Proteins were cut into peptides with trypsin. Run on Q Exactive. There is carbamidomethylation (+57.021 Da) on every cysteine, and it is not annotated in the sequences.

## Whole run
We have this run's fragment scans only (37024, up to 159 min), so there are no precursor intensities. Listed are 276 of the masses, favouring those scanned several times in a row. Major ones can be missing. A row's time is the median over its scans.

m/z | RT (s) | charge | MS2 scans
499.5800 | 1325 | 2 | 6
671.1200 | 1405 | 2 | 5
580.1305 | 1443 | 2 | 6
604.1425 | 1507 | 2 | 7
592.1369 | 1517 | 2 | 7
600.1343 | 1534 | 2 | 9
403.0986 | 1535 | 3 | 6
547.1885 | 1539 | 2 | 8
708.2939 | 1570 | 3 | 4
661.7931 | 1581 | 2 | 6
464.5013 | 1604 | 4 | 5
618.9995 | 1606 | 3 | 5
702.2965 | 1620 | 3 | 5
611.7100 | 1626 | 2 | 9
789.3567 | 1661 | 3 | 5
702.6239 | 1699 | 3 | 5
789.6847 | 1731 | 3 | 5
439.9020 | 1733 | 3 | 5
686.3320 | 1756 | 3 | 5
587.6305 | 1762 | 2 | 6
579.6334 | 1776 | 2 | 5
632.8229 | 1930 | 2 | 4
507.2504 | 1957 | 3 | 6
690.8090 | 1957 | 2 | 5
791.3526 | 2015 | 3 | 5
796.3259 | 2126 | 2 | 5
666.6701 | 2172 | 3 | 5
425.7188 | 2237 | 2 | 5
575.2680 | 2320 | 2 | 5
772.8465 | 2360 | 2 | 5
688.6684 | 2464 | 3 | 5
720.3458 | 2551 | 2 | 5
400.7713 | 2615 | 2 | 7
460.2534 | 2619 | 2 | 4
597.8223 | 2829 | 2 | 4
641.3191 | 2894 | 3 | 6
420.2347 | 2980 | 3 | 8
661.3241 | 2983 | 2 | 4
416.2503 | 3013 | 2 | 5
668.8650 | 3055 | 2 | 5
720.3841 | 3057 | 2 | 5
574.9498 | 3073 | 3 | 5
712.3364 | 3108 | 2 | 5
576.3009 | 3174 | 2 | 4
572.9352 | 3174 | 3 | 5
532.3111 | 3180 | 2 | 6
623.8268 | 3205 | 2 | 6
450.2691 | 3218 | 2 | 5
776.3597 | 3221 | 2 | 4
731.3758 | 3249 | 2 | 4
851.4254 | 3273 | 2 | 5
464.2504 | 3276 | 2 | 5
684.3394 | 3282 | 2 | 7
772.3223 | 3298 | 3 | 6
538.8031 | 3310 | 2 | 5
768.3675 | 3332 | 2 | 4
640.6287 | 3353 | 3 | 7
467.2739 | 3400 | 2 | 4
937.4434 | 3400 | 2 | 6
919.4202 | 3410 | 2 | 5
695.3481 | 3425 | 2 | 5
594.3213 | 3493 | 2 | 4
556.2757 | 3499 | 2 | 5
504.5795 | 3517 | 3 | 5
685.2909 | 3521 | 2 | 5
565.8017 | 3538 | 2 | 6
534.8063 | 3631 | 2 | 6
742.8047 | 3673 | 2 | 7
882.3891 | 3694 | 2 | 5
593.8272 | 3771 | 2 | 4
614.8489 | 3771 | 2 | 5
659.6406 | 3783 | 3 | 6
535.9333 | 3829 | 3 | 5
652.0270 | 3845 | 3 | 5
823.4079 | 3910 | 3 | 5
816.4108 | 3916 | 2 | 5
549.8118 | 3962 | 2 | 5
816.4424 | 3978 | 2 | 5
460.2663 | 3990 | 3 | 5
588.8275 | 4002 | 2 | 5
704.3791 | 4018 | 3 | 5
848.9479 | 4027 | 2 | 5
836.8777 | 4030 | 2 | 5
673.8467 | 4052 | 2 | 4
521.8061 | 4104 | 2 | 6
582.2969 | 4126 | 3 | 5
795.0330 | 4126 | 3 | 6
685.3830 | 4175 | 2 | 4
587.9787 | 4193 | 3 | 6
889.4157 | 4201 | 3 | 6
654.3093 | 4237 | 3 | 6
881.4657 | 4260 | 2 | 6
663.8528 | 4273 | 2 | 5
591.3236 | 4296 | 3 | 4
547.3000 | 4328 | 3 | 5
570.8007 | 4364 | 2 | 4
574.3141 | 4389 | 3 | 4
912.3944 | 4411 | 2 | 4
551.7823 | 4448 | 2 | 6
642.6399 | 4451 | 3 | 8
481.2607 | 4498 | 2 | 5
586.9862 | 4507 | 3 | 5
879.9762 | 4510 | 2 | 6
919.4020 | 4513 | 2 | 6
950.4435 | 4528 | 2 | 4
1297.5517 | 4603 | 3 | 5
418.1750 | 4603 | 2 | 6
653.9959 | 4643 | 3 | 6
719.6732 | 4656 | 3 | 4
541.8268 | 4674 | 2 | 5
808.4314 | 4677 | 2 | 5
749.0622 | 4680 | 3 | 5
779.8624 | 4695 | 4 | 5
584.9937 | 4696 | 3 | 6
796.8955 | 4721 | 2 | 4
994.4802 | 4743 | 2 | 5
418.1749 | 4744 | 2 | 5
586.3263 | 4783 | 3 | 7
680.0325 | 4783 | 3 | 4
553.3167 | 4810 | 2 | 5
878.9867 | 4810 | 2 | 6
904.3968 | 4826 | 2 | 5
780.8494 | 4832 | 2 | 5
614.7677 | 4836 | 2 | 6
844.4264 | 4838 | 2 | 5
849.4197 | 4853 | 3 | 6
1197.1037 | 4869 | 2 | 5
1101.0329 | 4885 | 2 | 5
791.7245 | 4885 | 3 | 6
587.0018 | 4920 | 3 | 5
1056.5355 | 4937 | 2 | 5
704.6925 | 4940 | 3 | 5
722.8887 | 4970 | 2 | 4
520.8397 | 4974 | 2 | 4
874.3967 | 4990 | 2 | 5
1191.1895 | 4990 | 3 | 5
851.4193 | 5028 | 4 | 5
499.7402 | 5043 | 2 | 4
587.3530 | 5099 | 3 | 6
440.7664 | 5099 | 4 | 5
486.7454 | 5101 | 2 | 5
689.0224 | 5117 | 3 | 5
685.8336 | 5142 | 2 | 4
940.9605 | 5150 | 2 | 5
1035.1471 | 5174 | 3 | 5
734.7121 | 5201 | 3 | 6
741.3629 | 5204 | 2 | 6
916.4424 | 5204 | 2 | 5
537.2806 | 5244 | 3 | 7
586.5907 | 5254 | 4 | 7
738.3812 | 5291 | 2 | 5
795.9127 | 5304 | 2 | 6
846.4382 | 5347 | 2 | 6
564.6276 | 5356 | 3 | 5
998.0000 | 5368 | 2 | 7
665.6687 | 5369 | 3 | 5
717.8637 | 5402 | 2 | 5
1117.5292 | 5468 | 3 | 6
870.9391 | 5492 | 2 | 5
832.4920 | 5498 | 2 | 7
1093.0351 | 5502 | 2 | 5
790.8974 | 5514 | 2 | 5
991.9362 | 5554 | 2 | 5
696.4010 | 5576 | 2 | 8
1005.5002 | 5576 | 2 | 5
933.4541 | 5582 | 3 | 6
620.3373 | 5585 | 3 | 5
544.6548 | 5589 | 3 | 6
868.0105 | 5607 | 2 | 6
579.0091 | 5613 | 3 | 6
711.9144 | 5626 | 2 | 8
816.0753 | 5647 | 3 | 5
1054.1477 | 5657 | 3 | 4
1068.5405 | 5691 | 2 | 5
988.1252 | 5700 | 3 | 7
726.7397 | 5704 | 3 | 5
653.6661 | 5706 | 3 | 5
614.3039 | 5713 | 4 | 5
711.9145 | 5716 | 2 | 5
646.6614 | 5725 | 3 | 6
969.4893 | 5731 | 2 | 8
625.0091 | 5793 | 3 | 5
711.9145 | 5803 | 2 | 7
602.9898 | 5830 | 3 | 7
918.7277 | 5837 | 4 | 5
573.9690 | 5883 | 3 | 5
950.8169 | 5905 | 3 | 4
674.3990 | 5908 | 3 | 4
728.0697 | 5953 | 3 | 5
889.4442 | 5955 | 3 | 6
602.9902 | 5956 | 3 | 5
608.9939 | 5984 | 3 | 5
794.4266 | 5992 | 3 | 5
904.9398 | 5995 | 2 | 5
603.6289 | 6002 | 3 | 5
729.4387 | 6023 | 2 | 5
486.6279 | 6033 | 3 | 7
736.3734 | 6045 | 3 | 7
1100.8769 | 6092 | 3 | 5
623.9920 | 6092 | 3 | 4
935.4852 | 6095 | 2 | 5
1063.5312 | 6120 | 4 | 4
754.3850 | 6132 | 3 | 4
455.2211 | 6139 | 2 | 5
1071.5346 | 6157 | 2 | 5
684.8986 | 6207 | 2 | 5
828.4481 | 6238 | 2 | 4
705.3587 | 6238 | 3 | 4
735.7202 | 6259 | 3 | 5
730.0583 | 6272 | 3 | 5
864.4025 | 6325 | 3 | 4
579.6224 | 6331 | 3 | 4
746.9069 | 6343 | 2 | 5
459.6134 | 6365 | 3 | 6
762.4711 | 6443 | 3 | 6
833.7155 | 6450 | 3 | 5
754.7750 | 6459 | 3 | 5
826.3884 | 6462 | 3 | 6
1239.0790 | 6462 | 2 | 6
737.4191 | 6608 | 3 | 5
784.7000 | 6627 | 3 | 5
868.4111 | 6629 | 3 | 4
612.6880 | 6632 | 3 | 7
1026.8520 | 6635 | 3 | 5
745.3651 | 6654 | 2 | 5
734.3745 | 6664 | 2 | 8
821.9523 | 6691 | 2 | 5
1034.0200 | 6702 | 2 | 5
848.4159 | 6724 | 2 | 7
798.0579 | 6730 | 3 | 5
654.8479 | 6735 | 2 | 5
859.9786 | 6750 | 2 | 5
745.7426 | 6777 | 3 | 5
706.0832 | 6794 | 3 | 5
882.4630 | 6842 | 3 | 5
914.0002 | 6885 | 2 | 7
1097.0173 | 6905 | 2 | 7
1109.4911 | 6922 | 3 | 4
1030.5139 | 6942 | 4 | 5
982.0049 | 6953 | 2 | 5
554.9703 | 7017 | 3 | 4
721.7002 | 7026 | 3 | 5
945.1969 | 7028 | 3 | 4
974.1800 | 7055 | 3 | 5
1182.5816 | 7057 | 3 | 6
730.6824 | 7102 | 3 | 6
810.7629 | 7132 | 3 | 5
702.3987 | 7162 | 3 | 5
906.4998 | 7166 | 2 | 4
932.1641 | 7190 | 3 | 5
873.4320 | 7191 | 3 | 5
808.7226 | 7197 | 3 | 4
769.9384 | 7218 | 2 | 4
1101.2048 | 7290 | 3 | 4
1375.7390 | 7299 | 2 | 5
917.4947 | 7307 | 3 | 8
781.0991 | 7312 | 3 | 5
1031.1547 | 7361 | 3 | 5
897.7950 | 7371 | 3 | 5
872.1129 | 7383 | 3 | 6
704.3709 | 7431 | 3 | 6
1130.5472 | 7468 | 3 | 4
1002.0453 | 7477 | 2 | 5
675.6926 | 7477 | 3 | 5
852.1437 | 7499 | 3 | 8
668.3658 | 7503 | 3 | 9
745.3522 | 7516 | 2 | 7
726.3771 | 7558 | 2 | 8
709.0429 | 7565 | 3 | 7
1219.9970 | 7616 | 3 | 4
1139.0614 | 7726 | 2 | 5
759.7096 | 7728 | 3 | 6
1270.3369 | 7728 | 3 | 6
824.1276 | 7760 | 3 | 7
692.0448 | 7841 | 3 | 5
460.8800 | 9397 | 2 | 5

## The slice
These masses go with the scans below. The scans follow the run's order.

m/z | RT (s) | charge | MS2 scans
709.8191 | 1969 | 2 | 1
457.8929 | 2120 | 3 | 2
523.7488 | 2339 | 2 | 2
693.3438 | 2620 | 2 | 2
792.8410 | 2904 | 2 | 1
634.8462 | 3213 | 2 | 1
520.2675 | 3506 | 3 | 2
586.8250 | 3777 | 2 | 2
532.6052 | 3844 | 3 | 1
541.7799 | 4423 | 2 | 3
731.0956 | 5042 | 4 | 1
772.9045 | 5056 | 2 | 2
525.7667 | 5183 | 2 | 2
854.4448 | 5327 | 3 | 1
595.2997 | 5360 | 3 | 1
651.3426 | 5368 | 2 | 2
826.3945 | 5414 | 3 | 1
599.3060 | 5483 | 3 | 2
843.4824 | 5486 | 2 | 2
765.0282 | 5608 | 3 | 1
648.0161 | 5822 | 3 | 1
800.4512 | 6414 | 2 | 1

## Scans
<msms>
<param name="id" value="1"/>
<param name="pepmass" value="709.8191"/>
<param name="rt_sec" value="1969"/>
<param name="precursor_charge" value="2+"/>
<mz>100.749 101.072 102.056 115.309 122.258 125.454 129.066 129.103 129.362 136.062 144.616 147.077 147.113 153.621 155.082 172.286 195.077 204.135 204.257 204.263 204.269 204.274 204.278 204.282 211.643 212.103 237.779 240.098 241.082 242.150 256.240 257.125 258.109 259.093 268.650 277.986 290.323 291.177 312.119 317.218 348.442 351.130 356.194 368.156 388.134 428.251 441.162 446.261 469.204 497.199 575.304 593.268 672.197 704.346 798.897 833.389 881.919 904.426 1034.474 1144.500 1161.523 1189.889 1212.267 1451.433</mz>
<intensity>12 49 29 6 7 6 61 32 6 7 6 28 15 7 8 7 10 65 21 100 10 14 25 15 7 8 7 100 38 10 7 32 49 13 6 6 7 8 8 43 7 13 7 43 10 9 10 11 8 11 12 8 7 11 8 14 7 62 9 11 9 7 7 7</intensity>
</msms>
Best match: EQQEAEEEELGK
Probability: 99%
Alternatives: -
Ion assignments: b(2)-H2O (240.098); y(2) (204.135); y(8) (904.426); b(2) (258.109); Imm-Q (101.072); b(3)-H2O (368.156); y(3) (317.218); b(2)-NH3 (241.082); internal-QQ (257.125); y(1)-H2O (129.103); a(1) (102.056); y(1) (147.113); y(7) (833.389); internal-EE (259.093); y(5) (575.304); y(10)-NH3 (1144.500); y(4) (446.261); b(4)-H2O (497.199); y(6) (704.346); internal-EEE (388.134); y(4)-H2O (428.251); y(10) (1161.523)

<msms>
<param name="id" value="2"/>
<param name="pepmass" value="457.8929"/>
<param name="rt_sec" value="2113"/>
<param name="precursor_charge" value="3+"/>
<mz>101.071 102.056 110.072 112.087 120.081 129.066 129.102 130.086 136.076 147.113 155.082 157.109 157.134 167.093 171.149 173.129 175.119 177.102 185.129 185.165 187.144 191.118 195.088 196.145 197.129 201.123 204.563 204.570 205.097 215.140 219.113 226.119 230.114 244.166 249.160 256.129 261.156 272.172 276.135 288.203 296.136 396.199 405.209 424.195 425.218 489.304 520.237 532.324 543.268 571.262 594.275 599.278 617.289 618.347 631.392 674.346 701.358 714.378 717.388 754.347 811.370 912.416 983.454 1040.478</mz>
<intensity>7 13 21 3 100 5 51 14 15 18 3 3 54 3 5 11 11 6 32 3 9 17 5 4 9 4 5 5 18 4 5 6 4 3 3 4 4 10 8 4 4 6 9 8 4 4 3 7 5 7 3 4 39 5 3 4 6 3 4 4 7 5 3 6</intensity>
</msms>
Best match: IAFGATGHPDGSNK
Probability: 99%
Alternatives: -
Ion assignments: Imm-F (120.081); a(2) (157.134); y(1)-H2O (129.102); y(6) (617.289); b(2) (185.129); Imm-H (110.072); internal-FG (205.097); y(1) (147.113); internal-AF-CO (191.118); y(1)-NH3 (130.086); y(4) (405.209); internal-AFG (276.135); internal-GA-CO (101.071); y(8) (811.370); internal-FG-CO (177.102); y(11) (1040.478); internal-AF (219.113); internal-GA (129.066); y(9) (912.416); internal-GH (195.088); y(2) (261.156); y(7) (754.347); internal-TGH (296.136); y(6)-H2O (599.278); internal-GAT (230.114); y(12)²⁺ (594.275); internal-GH-CO (167.093); y(10) (983.454); y(5) (520.237)

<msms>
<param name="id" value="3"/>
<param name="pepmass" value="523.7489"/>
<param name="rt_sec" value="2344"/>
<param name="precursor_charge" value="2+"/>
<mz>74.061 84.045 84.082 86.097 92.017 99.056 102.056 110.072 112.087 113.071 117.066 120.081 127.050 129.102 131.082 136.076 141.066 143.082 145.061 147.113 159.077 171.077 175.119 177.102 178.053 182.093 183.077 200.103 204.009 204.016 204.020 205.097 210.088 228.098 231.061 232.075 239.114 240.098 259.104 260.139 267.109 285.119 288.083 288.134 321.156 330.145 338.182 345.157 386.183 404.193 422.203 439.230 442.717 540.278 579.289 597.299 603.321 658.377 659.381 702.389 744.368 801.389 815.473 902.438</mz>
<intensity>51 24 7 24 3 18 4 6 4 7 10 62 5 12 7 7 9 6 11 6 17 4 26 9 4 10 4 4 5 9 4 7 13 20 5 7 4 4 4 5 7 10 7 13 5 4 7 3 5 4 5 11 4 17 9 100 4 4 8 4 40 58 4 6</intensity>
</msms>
Best match: GSTGFGTTYR
Probability: 99%
Alternatives: -
Ion assignments: y(5) (597.299); Imm-F (120.081); y(7) (801.389); Imm-T (74.061); y(6) (744.368); y(1) (175.119); b(3)-H2O (228.098); y(4) (540.278); internal-TG (159.077); y(3) (439.230); b(2) (145.061); a(2) (117.066); b(4)-H2O (285.119); internal-GF-CO (177.102); internal-TG-H2O (141.066); y(5)-H2O (579.289); Imm-Y (136.076); y(2) (338.182); internal-TG-CO (131.082); internal-GF (205.097); y(8) (902.438); b(2)-H2O (127.050); y(2)-NH3 (321.156); y(3)-NH3 (422.203); y(8)-H2O²⁺ (442.717); Imm-R-NH3 (112.087)

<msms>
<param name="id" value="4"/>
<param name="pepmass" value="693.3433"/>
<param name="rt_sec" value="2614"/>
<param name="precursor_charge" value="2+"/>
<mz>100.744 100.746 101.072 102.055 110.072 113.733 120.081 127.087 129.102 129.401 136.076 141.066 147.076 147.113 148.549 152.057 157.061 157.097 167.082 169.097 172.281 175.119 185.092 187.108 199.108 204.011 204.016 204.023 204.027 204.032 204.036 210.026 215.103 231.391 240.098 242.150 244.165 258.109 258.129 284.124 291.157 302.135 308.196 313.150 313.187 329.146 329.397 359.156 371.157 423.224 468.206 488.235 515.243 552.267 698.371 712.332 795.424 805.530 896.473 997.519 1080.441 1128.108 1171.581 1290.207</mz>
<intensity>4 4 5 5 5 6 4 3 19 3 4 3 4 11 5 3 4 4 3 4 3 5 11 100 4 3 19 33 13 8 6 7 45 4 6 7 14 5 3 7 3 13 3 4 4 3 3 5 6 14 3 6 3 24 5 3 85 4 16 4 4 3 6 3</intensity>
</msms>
Best match: DVSSTTPPIDEPK
Probability: 99%
Alternatives: -
Ion assignments: a(2) (187.108); y(7) (795.424); b(2) (215.103); internal-PPIDE (552.267); y(1)-H2O (129.102); y(8) (896.473); y(2) (244.165); internal-PPID (423.224); b(3) (302.135); y(1) (147.113); b(3)-H2O (284.124); y(11) (1171.581); b(4)-H2O (371.157); y(4) (488.235); Imm-E (102.055); y(6) (698.371); y(9) (997.519); internal-TP (199.108); internal-PPI (308.196)

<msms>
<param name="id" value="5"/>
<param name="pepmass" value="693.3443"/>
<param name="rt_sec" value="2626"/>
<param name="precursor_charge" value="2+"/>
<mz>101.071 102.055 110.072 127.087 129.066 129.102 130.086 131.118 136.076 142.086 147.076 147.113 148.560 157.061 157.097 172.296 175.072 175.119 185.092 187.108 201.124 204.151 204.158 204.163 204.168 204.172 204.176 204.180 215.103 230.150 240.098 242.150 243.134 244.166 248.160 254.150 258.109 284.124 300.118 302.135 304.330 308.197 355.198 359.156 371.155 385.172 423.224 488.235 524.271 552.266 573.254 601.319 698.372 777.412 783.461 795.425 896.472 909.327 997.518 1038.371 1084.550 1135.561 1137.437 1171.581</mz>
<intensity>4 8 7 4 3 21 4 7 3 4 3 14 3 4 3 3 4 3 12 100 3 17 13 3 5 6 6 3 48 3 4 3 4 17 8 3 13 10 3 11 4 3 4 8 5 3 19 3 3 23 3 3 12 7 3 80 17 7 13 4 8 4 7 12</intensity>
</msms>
Same precursor as scan 4 and at about the same time. Shared peaks include that scan's y(1), y(2), y(4), y(6), y(7), y(8), y(9) and y(11).
Best match: DVSSTTPPIDEPK
Probability: 99%
Alternatives: -
Ion assignments: a(2) (187.108); y(7) (795.425); b(2) (215.103); internal-PPIDE (552.266); y(1)-H2O (129.102); internal-PPID (423.224); y(2) (244.166); y(8) (896.472); y(1) (147.113); y(9) (997.518); y(6) (698.372); y(11) (1171.581); b(3) (302.135); b(3)-H2O (284.124); Imm-E (102.055); y(10) (1084.550); y(7)-H2O (777.412); b(4)-H2O (371.155); y(1)-NH3 (130.086); internal-SS-H2O (157.061); internal-SS (175.072); y(3)-H2O (355.198); internal-SS-CO (147.076); internal-PPI (308.197); b(6)-H2O (573.254); y(4) (488.235); y(5) (601.319)

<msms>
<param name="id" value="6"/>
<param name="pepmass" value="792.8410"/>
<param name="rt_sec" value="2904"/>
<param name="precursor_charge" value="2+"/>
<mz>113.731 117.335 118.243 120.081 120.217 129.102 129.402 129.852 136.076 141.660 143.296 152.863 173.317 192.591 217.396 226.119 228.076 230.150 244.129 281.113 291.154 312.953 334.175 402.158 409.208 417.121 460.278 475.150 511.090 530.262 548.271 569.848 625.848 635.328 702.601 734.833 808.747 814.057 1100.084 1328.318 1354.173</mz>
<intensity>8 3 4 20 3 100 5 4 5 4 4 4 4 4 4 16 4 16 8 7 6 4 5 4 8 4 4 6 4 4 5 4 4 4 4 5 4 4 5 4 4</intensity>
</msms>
Best match: unassigned

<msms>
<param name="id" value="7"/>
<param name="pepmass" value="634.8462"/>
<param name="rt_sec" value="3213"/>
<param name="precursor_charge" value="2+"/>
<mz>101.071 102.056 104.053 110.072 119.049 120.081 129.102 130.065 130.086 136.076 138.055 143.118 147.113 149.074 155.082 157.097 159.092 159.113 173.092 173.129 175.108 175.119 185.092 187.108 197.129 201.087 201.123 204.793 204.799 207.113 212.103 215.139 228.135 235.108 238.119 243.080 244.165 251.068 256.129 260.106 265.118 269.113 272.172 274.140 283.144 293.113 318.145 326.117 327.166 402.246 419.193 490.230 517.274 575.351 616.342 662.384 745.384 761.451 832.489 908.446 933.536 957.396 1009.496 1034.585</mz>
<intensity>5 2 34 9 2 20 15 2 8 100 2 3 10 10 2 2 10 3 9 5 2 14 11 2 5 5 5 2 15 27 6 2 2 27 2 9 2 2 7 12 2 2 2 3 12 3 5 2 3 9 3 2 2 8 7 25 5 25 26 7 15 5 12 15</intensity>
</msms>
Best match: YATTAVSSSIIR
Probability: 99%
Alternatives: -
Ion assignments: Imm-Y (136.076); b(2) (235.108); a(2) (207.113); y(8) (832.489); y(6) (662.384); y(7) (761.451); y(9) (933.536); y(10) (1034.585); y(1) (175.119); internal-AT (173.092); y(5) (575.351); internal-ATT-H2O (256.129); internal-SI (201.123); b(3)-H2O (318.145); internal-SI-CO (173.129); b(4)-H2O (419.193); internal-ATT (274.140); internal-VS-CO (159.113); b(5)-H2O (490.230); internal-VS (187.108); internal-AT-H2O (155.082)

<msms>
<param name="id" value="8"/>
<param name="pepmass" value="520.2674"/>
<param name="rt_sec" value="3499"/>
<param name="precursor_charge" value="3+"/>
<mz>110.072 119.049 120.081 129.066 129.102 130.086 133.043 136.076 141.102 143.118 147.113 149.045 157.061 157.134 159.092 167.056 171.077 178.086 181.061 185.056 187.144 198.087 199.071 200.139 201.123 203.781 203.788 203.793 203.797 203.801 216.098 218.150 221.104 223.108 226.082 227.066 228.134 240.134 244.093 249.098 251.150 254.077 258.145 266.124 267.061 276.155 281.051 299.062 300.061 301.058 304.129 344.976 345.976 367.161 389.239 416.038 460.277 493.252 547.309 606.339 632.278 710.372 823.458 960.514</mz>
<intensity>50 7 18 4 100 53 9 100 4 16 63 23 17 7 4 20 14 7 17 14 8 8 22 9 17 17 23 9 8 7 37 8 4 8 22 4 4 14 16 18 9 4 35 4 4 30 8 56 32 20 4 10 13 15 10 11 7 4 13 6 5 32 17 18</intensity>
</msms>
Best match: NEGGIQHIYSAIEK
Probability: 99%
Alternatives: -
Ion assignments: y(1)-H2O (129.102); Imm-Y (136.076); y(1) (147.113); y(1)-NH3 (130.086); Imm-H (110.072); a(2) (216.098); y(2)-H2O (258.145); y(6) (710.372); y(2) (276.155); b(2)-H2O (226.082); y(8) (960.514); y(7) (823.458); b(2) (244.093); y(5) (547.309); y(3) (389.239); internal-HI (251.150); y(4) (460.277); internal-QH (266.124); internal-GGI (228.134); b(2)-NH3 (227.066)

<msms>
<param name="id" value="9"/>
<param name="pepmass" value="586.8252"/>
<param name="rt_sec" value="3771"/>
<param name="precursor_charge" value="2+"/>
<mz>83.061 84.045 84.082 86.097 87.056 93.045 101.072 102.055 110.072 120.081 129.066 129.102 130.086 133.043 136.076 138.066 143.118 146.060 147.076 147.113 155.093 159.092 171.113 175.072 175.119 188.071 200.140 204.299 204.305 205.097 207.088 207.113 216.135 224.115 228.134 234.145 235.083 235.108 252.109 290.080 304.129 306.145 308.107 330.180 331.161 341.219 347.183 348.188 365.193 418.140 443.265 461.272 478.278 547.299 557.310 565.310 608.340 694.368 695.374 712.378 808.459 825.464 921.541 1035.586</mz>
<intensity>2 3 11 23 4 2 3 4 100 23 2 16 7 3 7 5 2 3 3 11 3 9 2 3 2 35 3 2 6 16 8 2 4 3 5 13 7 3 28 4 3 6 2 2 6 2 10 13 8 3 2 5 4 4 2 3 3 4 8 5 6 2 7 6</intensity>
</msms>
Best match: HNLISFINSK
Probability: 99%
Alternatives: -
Ion assignments: Imm-H (110.072); b(2) (252.109); Imm-F (120.081); Imm-L/I (86.097); y(1)-H2O (129.102); y(2) (234.145); y(3) (348.188); y(1) (147.113); Imm-K-NH3 (84.082); b(3)-H2O (347.183); y(6) (695.374); b(3) (365.193); b(2)-NH3 (235.083); y(8) (921.541); y(1)-NH3 (130.086); y(3)-NH3 (331.161); y(7) (808.459); y(9) (1035.586); b(6) (712.378); y(4) (461.272); internal-NL (228.134); b(6)-H2O (694.368); b(4) (478.278); Imm-N (87.056); y(2)-H2O (216.135); b(5)-H2O (547.299); internal-NL-CO (200.140); y(5) (608.340); internal-SF (235.108); b(5) (565.310); a(2) (224.115); b(7) (825.464); internal-NLI (341.219); internal-SF-CO (207.113); y(3)-H2O (330.180); y(4)-H2O (443.265)

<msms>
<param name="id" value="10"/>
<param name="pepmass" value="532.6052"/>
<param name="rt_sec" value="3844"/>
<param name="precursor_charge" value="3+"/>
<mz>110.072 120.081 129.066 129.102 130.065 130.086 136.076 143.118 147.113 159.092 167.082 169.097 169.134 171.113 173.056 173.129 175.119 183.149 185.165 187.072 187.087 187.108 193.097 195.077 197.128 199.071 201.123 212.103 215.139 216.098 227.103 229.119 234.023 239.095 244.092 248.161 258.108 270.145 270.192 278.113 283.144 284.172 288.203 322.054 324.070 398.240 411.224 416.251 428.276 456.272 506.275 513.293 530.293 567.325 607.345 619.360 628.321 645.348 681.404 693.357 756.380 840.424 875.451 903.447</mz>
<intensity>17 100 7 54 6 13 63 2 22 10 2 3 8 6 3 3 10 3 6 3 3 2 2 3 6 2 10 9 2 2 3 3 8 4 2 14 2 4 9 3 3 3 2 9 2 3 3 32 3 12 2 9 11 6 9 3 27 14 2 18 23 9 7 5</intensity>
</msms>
Best match: RLWGDQFYNPATK
Probability: 99%
Alternatives: -
Ion assignments: Imm-F (120.081); Imm-Y (136.076); y(1)-H2O (129.102); y(4) (416.251); b(5) (628.321); b(6) (756.380); y(1) (147.113); y(6) (693.357); y(2) (248.161); y(1)-NH3 (130.086); b(3) (456.272); y(5) (530.293); Imm-W (159.092); b(4) (513.293); y(7) (840.424); internal-NP (212.103); b(2) (270.192); a(7) (875.451); b(7) (903.447); internal-PAT (270.145); a(3) (428.276); y(4)-H2O (398.240); internal-YN (278.113); internal-GD (173.056); internal-PA (169.097); internal-DQ (244.092); internal-DQ-CO (216.098)

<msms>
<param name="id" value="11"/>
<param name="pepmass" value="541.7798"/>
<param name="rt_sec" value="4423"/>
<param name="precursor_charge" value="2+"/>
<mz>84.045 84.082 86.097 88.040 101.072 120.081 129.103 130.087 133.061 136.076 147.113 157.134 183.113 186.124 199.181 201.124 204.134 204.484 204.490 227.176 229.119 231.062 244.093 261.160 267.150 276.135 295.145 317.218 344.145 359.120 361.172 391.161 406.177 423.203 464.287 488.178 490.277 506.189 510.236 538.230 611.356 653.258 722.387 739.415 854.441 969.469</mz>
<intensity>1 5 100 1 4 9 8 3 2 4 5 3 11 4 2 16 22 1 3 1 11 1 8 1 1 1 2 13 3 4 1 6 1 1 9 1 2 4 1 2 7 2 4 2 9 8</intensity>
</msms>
Best match: LDDQFFLGK
Probability: 99%
Alternatives: -
Ion assignments: Imm-L/I (86.097); y(2) (204.134); a(2) (201.124); y(3) (317.218); b(2) (229.119); y(4) (464.287); Imm-F (120.081); y(7) (854.441); y(8) (969.469); y(1)-H2O (129.103); internal-DQ (244.093); y(5) (611.356); internal-DQF (391.161); y(1) (147.113); Imm-K-NH3 (84.082); y(2)-H2O (186.124); internal-DDQ (359.120); y(6)-NH3 (722.387); internal-DDQF (506.189); Imm-Q (101.072); y(1)-NH3 (130.087); b(3) (344.145); internal-DQFF (538.230); internal-FF (295.145); y(6) (739.415); Imm-D (88.040); internal-DD (231.062); internal-QFF (423.203); internal-FF-CO (267.150); internal-QF (276.135); Imm-Q-NH3 (84.045); internal-FL (261.160)

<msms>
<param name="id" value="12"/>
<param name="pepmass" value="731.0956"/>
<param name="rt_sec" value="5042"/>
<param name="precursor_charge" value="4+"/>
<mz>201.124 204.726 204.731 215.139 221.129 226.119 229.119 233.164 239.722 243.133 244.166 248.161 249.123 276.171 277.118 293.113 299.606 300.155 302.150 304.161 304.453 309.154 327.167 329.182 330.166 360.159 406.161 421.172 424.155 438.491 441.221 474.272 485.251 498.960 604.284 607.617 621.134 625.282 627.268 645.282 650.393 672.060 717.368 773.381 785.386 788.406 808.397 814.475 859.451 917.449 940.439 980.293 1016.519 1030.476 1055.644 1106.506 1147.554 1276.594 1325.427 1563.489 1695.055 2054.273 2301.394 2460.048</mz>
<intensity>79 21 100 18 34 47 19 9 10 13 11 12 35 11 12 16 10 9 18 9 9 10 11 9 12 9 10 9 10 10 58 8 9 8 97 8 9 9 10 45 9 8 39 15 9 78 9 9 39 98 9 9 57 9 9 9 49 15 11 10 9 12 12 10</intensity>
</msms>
Best match: ATATFFVSHQYTQYEMVQ(+0.98)ALYHER
Probability: 90%
Alternatives: -
Ion assignments: y(7) (917.449); y(4) (604.284); y(6) (788.406); y(3) (441.221); y(8) (1016.519); y(9) (1147.554); b(3)-H2O (226.119); y(5) (717.368); y(10) (1276.594); b(4)-H2O (327.167); internal-YEM (424.155); internal-QYE (421.172); internal-ALYH (485.251); y(2) (304.161); internal-EMV (360.159); internal-VQ(+0.98)A (300.155)

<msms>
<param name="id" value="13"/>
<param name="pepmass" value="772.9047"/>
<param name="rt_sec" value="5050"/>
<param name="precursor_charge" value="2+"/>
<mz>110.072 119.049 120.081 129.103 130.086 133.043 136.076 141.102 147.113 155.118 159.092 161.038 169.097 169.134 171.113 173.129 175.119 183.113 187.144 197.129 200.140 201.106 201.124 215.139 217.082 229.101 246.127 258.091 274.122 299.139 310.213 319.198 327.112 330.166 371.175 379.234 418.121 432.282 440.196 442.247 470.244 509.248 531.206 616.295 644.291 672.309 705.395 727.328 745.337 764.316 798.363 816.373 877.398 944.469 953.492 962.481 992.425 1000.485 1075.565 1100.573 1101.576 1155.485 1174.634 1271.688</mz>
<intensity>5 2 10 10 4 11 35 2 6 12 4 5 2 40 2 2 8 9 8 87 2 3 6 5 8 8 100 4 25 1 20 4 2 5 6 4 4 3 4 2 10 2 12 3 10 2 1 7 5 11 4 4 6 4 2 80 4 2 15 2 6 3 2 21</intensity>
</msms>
Best match: no peptide assigned

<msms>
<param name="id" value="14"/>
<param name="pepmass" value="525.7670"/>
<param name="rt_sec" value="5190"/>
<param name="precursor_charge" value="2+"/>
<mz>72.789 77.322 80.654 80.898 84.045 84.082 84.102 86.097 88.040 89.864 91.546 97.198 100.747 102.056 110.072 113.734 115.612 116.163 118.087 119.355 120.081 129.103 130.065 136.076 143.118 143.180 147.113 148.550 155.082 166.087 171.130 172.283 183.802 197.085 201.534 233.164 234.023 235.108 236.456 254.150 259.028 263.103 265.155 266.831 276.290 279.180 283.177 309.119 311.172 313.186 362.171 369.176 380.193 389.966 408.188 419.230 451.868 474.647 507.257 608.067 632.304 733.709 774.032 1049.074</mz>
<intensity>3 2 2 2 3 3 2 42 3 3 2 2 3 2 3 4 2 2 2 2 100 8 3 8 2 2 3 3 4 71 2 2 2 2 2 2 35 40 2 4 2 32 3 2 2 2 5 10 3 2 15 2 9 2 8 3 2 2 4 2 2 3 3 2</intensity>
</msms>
Best match: DFVVNGPGVF
Probability: 98%
Alternatives: -
Ion assignments: Imm-F (120.081); y(1) (166.087); a(2) (235.108); b(2) (263.103); b(3) (362.171); internal-GP (155.082); internal-PGV (254.150); y(2) (265.155); y(4) (419.230); a(1) (88.040); internal-GPGV (311.172); b(6) (632.304); internal-VVN (313.186)

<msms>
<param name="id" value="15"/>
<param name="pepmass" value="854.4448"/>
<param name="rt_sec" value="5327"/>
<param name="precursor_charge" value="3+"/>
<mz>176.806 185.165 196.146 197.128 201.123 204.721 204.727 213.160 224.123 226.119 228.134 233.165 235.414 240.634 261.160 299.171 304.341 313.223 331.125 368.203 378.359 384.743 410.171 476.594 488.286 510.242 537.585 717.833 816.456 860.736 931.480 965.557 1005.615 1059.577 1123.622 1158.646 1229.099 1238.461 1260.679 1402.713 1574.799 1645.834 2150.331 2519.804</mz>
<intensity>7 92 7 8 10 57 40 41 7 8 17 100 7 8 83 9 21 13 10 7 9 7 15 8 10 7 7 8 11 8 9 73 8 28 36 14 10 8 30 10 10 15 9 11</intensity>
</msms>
Best match: IFIGGLADEATAEDVKN(+0.98)TLAEQVR
Probability: 85%
Alternatives: -
Ion assignments: a(2) (233.165); b(2) (261.160); y(9) (1059.577); internal-IGG (228.134); y(15) (1645.834); y(10) (1158.646); y(7) (816.456); b(5) (488.286); y(14) (1574.799); y(12) (1402.713); y(8) (931.480); internal-GGLA (299.171)

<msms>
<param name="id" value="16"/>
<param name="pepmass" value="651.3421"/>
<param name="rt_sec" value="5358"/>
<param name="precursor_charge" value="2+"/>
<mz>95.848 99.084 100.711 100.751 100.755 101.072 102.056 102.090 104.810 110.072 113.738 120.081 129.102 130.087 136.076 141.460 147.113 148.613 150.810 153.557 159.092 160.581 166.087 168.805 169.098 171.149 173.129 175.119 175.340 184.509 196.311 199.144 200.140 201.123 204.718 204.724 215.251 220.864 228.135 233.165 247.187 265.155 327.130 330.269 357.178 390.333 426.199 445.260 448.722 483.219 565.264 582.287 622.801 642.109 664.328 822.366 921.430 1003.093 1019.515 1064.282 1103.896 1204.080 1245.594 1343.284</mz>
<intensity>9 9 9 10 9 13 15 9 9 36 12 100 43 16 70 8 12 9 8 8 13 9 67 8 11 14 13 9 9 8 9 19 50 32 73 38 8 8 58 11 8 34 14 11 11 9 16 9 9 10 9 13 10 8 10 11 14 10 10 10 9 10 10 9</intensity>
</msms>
Best match: no reliable match

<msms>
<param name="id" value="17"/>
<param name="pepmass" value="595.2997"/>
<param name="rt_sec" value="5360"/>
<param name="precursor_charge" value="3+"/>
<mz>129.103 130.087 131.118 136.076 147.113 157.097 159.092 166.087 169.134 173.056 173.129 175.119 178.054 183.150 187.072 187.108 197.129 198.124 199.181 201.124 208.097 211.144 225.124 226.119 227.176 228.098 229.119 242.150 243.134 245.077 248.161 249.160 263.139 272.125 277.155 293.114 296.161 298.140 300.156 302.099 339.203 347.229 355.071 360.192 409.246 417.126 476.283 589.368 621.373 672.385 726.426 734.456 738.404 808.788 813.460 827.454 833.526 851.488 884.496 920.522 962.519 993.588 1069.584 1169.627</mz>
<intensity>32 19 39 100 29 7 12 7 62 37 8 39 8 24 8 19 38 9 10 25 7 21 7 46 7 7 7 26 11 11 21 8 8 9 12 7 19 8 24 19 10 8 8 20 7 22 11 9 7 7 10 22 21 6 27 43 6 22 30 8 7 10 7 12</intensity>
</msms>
Best match: DGEDVVGDLASHITSLR
Probability: 99%
Alternatives: -
Ion assignments: y(1) (175.119); b(2) (173.056); y(8) (884.496); y(7) (813.460); b(4) (417.126); b(3) (302.099); y(11) (1169.627); y(4) (476.283); y(6) (726.426); y(5) (589.368)

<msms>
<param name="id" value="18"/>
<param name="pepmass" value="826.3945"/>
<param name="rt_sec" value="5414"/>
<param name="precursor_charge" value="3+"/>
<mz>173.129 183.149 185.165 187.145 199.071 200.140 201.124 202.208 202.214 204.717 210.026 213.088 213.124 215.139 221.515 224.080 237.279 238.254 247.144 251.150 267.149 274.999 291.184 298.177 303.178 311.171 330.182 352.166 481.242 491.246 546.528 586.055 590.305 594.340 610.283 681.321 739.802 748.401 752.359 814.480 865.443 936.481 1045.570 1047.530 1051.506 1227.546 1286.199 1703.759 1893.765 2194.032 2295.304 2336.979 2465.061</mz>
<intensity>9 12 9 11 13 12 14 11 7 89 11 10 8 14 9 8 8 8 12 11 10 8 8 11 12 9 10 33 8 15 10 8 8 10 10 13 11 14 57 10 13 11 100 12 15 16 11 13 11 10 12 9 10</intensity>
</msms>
Best match: HETLEAAIADYSETVNELGDTAK
Probability: 90%
Alternatives: -
Ion assignments: b(7) (752.359); y(5) (491.246); b(10) (1051.506); y(2)-NH3 (201.124); b(8) (865.443); b(6) (681.321); y(10) (1047.530); y(2)-H2O (200.140); b(9) (936.481); y(21)-NH3 (2194.032); b(5) (610.283); b(4) (481.242)

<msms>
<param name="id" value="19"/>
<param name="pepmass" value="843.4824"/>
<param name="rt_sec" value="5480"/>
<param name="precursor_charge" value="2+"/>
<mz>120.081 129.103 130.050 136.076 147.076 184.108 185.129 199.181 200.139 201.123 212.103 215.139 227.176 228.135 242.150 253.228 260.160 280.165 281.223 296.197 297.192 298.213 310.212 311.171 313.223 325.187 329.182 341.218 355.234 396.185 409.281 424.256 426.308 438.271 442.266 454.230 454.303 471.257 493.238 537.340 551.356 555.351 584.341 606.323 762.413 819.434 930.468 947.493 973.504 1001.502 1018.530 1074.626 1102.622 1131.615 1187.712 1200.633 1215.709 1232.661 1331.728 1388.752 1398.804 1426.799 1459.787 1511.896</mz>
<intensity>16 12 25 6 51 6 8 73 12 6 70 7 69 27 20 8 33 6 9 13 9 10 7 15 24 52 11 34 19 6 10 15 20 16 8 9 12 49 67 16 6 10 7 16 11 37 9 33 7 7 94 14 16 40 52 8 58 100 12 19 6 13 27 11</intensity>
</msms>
Best match: not identified

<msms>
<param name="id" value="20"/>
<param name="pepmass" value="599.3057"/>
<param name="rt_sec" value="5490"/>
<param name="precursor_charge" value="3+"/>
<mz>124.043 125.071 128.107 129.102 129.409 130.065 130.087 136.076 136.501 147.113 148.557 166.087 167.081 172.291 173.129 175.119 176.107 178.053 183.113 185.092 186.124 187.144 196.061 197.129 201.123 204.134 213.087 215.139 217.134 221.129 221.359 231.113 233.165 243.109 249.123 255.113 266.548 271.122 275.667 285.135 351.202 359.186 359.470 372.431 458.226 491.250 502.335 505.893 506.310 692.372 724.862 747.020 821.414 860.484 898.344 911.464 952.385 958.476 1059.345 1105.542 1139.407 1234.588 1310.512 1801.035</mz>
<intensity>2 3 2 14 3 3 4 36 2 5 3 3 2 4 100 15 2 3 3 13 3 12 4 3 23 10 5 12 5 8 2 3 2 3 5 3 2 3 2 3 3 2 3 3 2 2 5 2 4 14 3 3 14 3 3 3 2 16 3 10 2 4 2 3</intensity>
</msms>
Best match: SLFTIEFHEGELAFR
Probability: 99%
Alternatives: -
Ion assignments: a(2) (173.129); b(2) (201.123); y(8) (958.476); y(1) (175.119); y(6) (692.372); y(7) (821.414); internal-TI (215.139); internal-TI-CO (187.144); y(9) (1105.542); internal-FT-CO (221.129); internal-FT (249.123); y(4) (506.310); y(10) (1234.588); internal-FT-H2O (231.113); internal-TI-H2O (197.129); b(2)-H2O (183.113); y(12)²⁺ (724.862); internal-FH (285.135); internal-FTIE (491.250)

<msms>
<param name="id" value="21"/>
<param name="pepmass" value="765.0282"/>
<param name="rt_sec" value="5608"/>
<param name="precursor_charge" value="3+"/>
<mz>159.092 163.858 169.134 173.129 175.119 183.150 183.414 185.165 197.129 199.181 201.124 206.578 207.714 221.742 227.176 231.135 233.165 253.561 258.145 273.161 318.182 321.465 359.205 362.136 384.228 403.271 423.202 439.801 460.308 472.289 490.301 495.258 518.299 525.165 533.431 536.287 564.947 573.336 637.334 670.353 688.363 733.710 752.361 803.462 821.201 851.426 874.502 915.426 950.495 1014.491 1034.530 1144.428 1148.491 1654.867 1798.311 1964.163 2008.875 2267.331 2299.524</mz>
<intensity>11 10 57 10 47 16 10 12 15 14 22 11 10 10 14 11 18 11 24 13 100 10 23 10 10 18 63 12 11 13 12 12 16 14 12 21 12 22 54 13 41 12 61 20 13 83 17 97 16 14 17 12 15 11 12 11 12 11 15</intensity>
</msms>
Best match: LGFISPSCCGSLVYDTLTM(+15.99)R
Probability: 90%
Alternatives: -
Ion assignments: b(3) (318.182); y(7) (915.426); y(7)-CH4SO (851.426); y(3) (423.202); y(6) (752.361); y(5) (637.334); y(1) (175.119); y(6)-CH4SO (688.363); internal-GSL (258.145); y(3)-CH4SO (359.205); y(5)-CH4SO (573.336); y(4) (536.287); b(5) (518.299); y(8)-CH4SO (950.495); b(11)-H2O (1148.491); y(8) (1014.491); y(4)-CH4SO (472.289); a(5) (490.301)

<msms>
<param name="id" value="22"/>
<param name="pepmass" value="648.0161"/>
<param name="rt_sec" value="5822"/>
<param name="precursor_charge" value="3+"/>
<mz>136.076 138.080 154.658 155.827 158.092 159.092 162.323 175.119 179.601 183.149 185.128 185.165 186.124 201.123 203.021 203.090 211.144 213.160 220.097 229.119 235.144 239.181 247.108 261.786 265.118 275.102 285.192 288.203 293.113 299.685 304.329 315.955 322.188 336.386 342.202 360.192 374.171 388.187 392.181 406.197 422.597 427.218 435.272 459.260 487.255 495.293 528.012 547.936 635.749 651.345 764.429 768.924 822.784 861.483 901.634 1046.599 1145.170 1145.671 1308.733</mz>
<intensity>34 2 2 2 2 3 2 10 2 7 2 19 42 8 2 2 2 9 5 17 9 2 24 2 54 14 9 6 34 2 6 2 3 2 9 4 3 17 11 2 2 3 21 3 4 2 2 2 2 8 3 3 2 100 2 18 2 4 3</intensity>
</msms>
Best match: EYLVEYVGKPITDLFR
Probability: 99%
Alternatives: -
Ion assignments: y(7) (861.483); a(2) (265.118); internal-GK (186.124); b(2) (293.113); Imm-Y (136.076); y(3) (435.272); internal-LV-CO (185.165); y(9) (1046.599); internal-VE (229.119); b(3)-H2O (388.187); b(2)-H2O (275.102); internal-VEY (392.181); y(1) (175.119); internal-VGK (285.192); internal-LVE (342.202); internal-LV (213.160); internal-VE-CO (201.123); y(5) (651.345); internal-PI-CO (183.149); b(4)-H2O (487.255); y(10) (1145.671); y(11) (1308.733); internal-VEY-H2O (374.171); y(13)²⁺ (768.924); y(6) (764.429); y(2) (322.188); internal-PITD (427.218); b(3) (406.197); y(8)²⁺ (495.293); internal-PI (211.144); y(1)-NH3 (158.092)

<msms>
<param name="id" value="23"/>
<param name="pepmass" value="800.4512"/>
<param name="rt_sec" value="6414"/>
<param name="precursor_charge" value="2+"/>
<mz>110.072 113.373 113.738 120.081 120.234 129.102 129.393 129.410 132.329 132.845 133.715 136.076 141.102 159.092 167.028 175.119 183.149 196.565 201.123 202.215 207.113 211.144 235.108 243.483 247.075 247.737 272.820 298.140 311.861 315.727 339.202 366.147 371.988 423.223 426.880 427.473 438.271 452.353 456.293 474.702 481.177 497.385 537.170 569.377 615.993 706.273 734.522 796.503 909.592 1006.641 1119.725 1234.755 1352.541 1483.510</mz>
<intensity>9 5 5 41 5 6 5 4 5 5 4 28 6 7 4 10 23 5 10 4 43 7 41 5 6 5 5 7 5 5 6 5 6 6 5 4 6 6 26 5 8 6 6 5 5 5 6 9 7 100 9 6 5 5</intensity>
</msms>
Best match: SFMDLPIQVLPLAR
Probability: 99%
Alternatives: -
Ion assignments: y(9) (1006.641); a(2) (207.113); b(2) (235.108); Imm-F (120.081); y(4) (456.293); internal-LP-CO (183.149); y(1) (175.119); y(7) (796.503); y(10) (1119.725); b(4) (481.177); internal-LP (211.144); y(8) (909.592); y(11) (1234.755); internal-PIQ (339.202); internal-MD (247.075); internal-PIQV (438.271); y(5) (569.377); b(3) (366.147)

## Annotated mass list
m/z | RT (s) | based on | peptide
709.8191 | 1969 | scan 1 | EQQEAEEEELGK
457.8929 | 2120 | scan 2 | IAFGATGHPDGSNK
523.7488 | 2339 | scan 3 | GSTGFGTTYR
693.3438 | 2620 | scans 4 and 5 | DVSSTTPPIDEPK
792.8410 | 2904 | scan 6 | unlabelled
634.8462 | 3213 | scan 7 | YATTAVSSSIIR
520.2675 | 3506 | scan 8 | NEGGIQHIYSAIEK
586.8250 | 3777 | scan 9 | HNLISFINSK
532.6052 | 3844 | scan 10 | RLWGDQFYNPATK
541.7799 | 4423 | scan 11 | LDDQFFLGK
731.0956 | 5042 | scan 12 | ATATFFVSHQYTQYEMVQ(+0.98)ALYHER
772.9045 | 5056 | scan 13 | unlabelled
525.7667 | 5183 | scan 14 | DFVVNGPGVF
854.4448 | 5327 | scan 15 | IFIGGLADEATAEDVKN(+0.98)TLAEQVR
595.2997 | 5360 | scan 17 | DGEDVVGDLASHITSLR
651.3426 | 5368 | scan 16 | unlabelled
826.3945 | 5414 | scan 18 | HETLEAAIADYSETVNELGDTAK
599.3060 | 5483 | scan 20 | SLFTIEFHEGELAFR
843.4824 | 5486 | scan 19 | unlabelled
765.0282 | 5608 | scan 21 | LGFISPSCCGSLVYDTLTM(+15.99)R
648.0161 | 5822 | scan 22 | EYLVEYVGKPITDLFR
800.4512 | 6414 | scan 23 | SFMDLPIQVLPLAR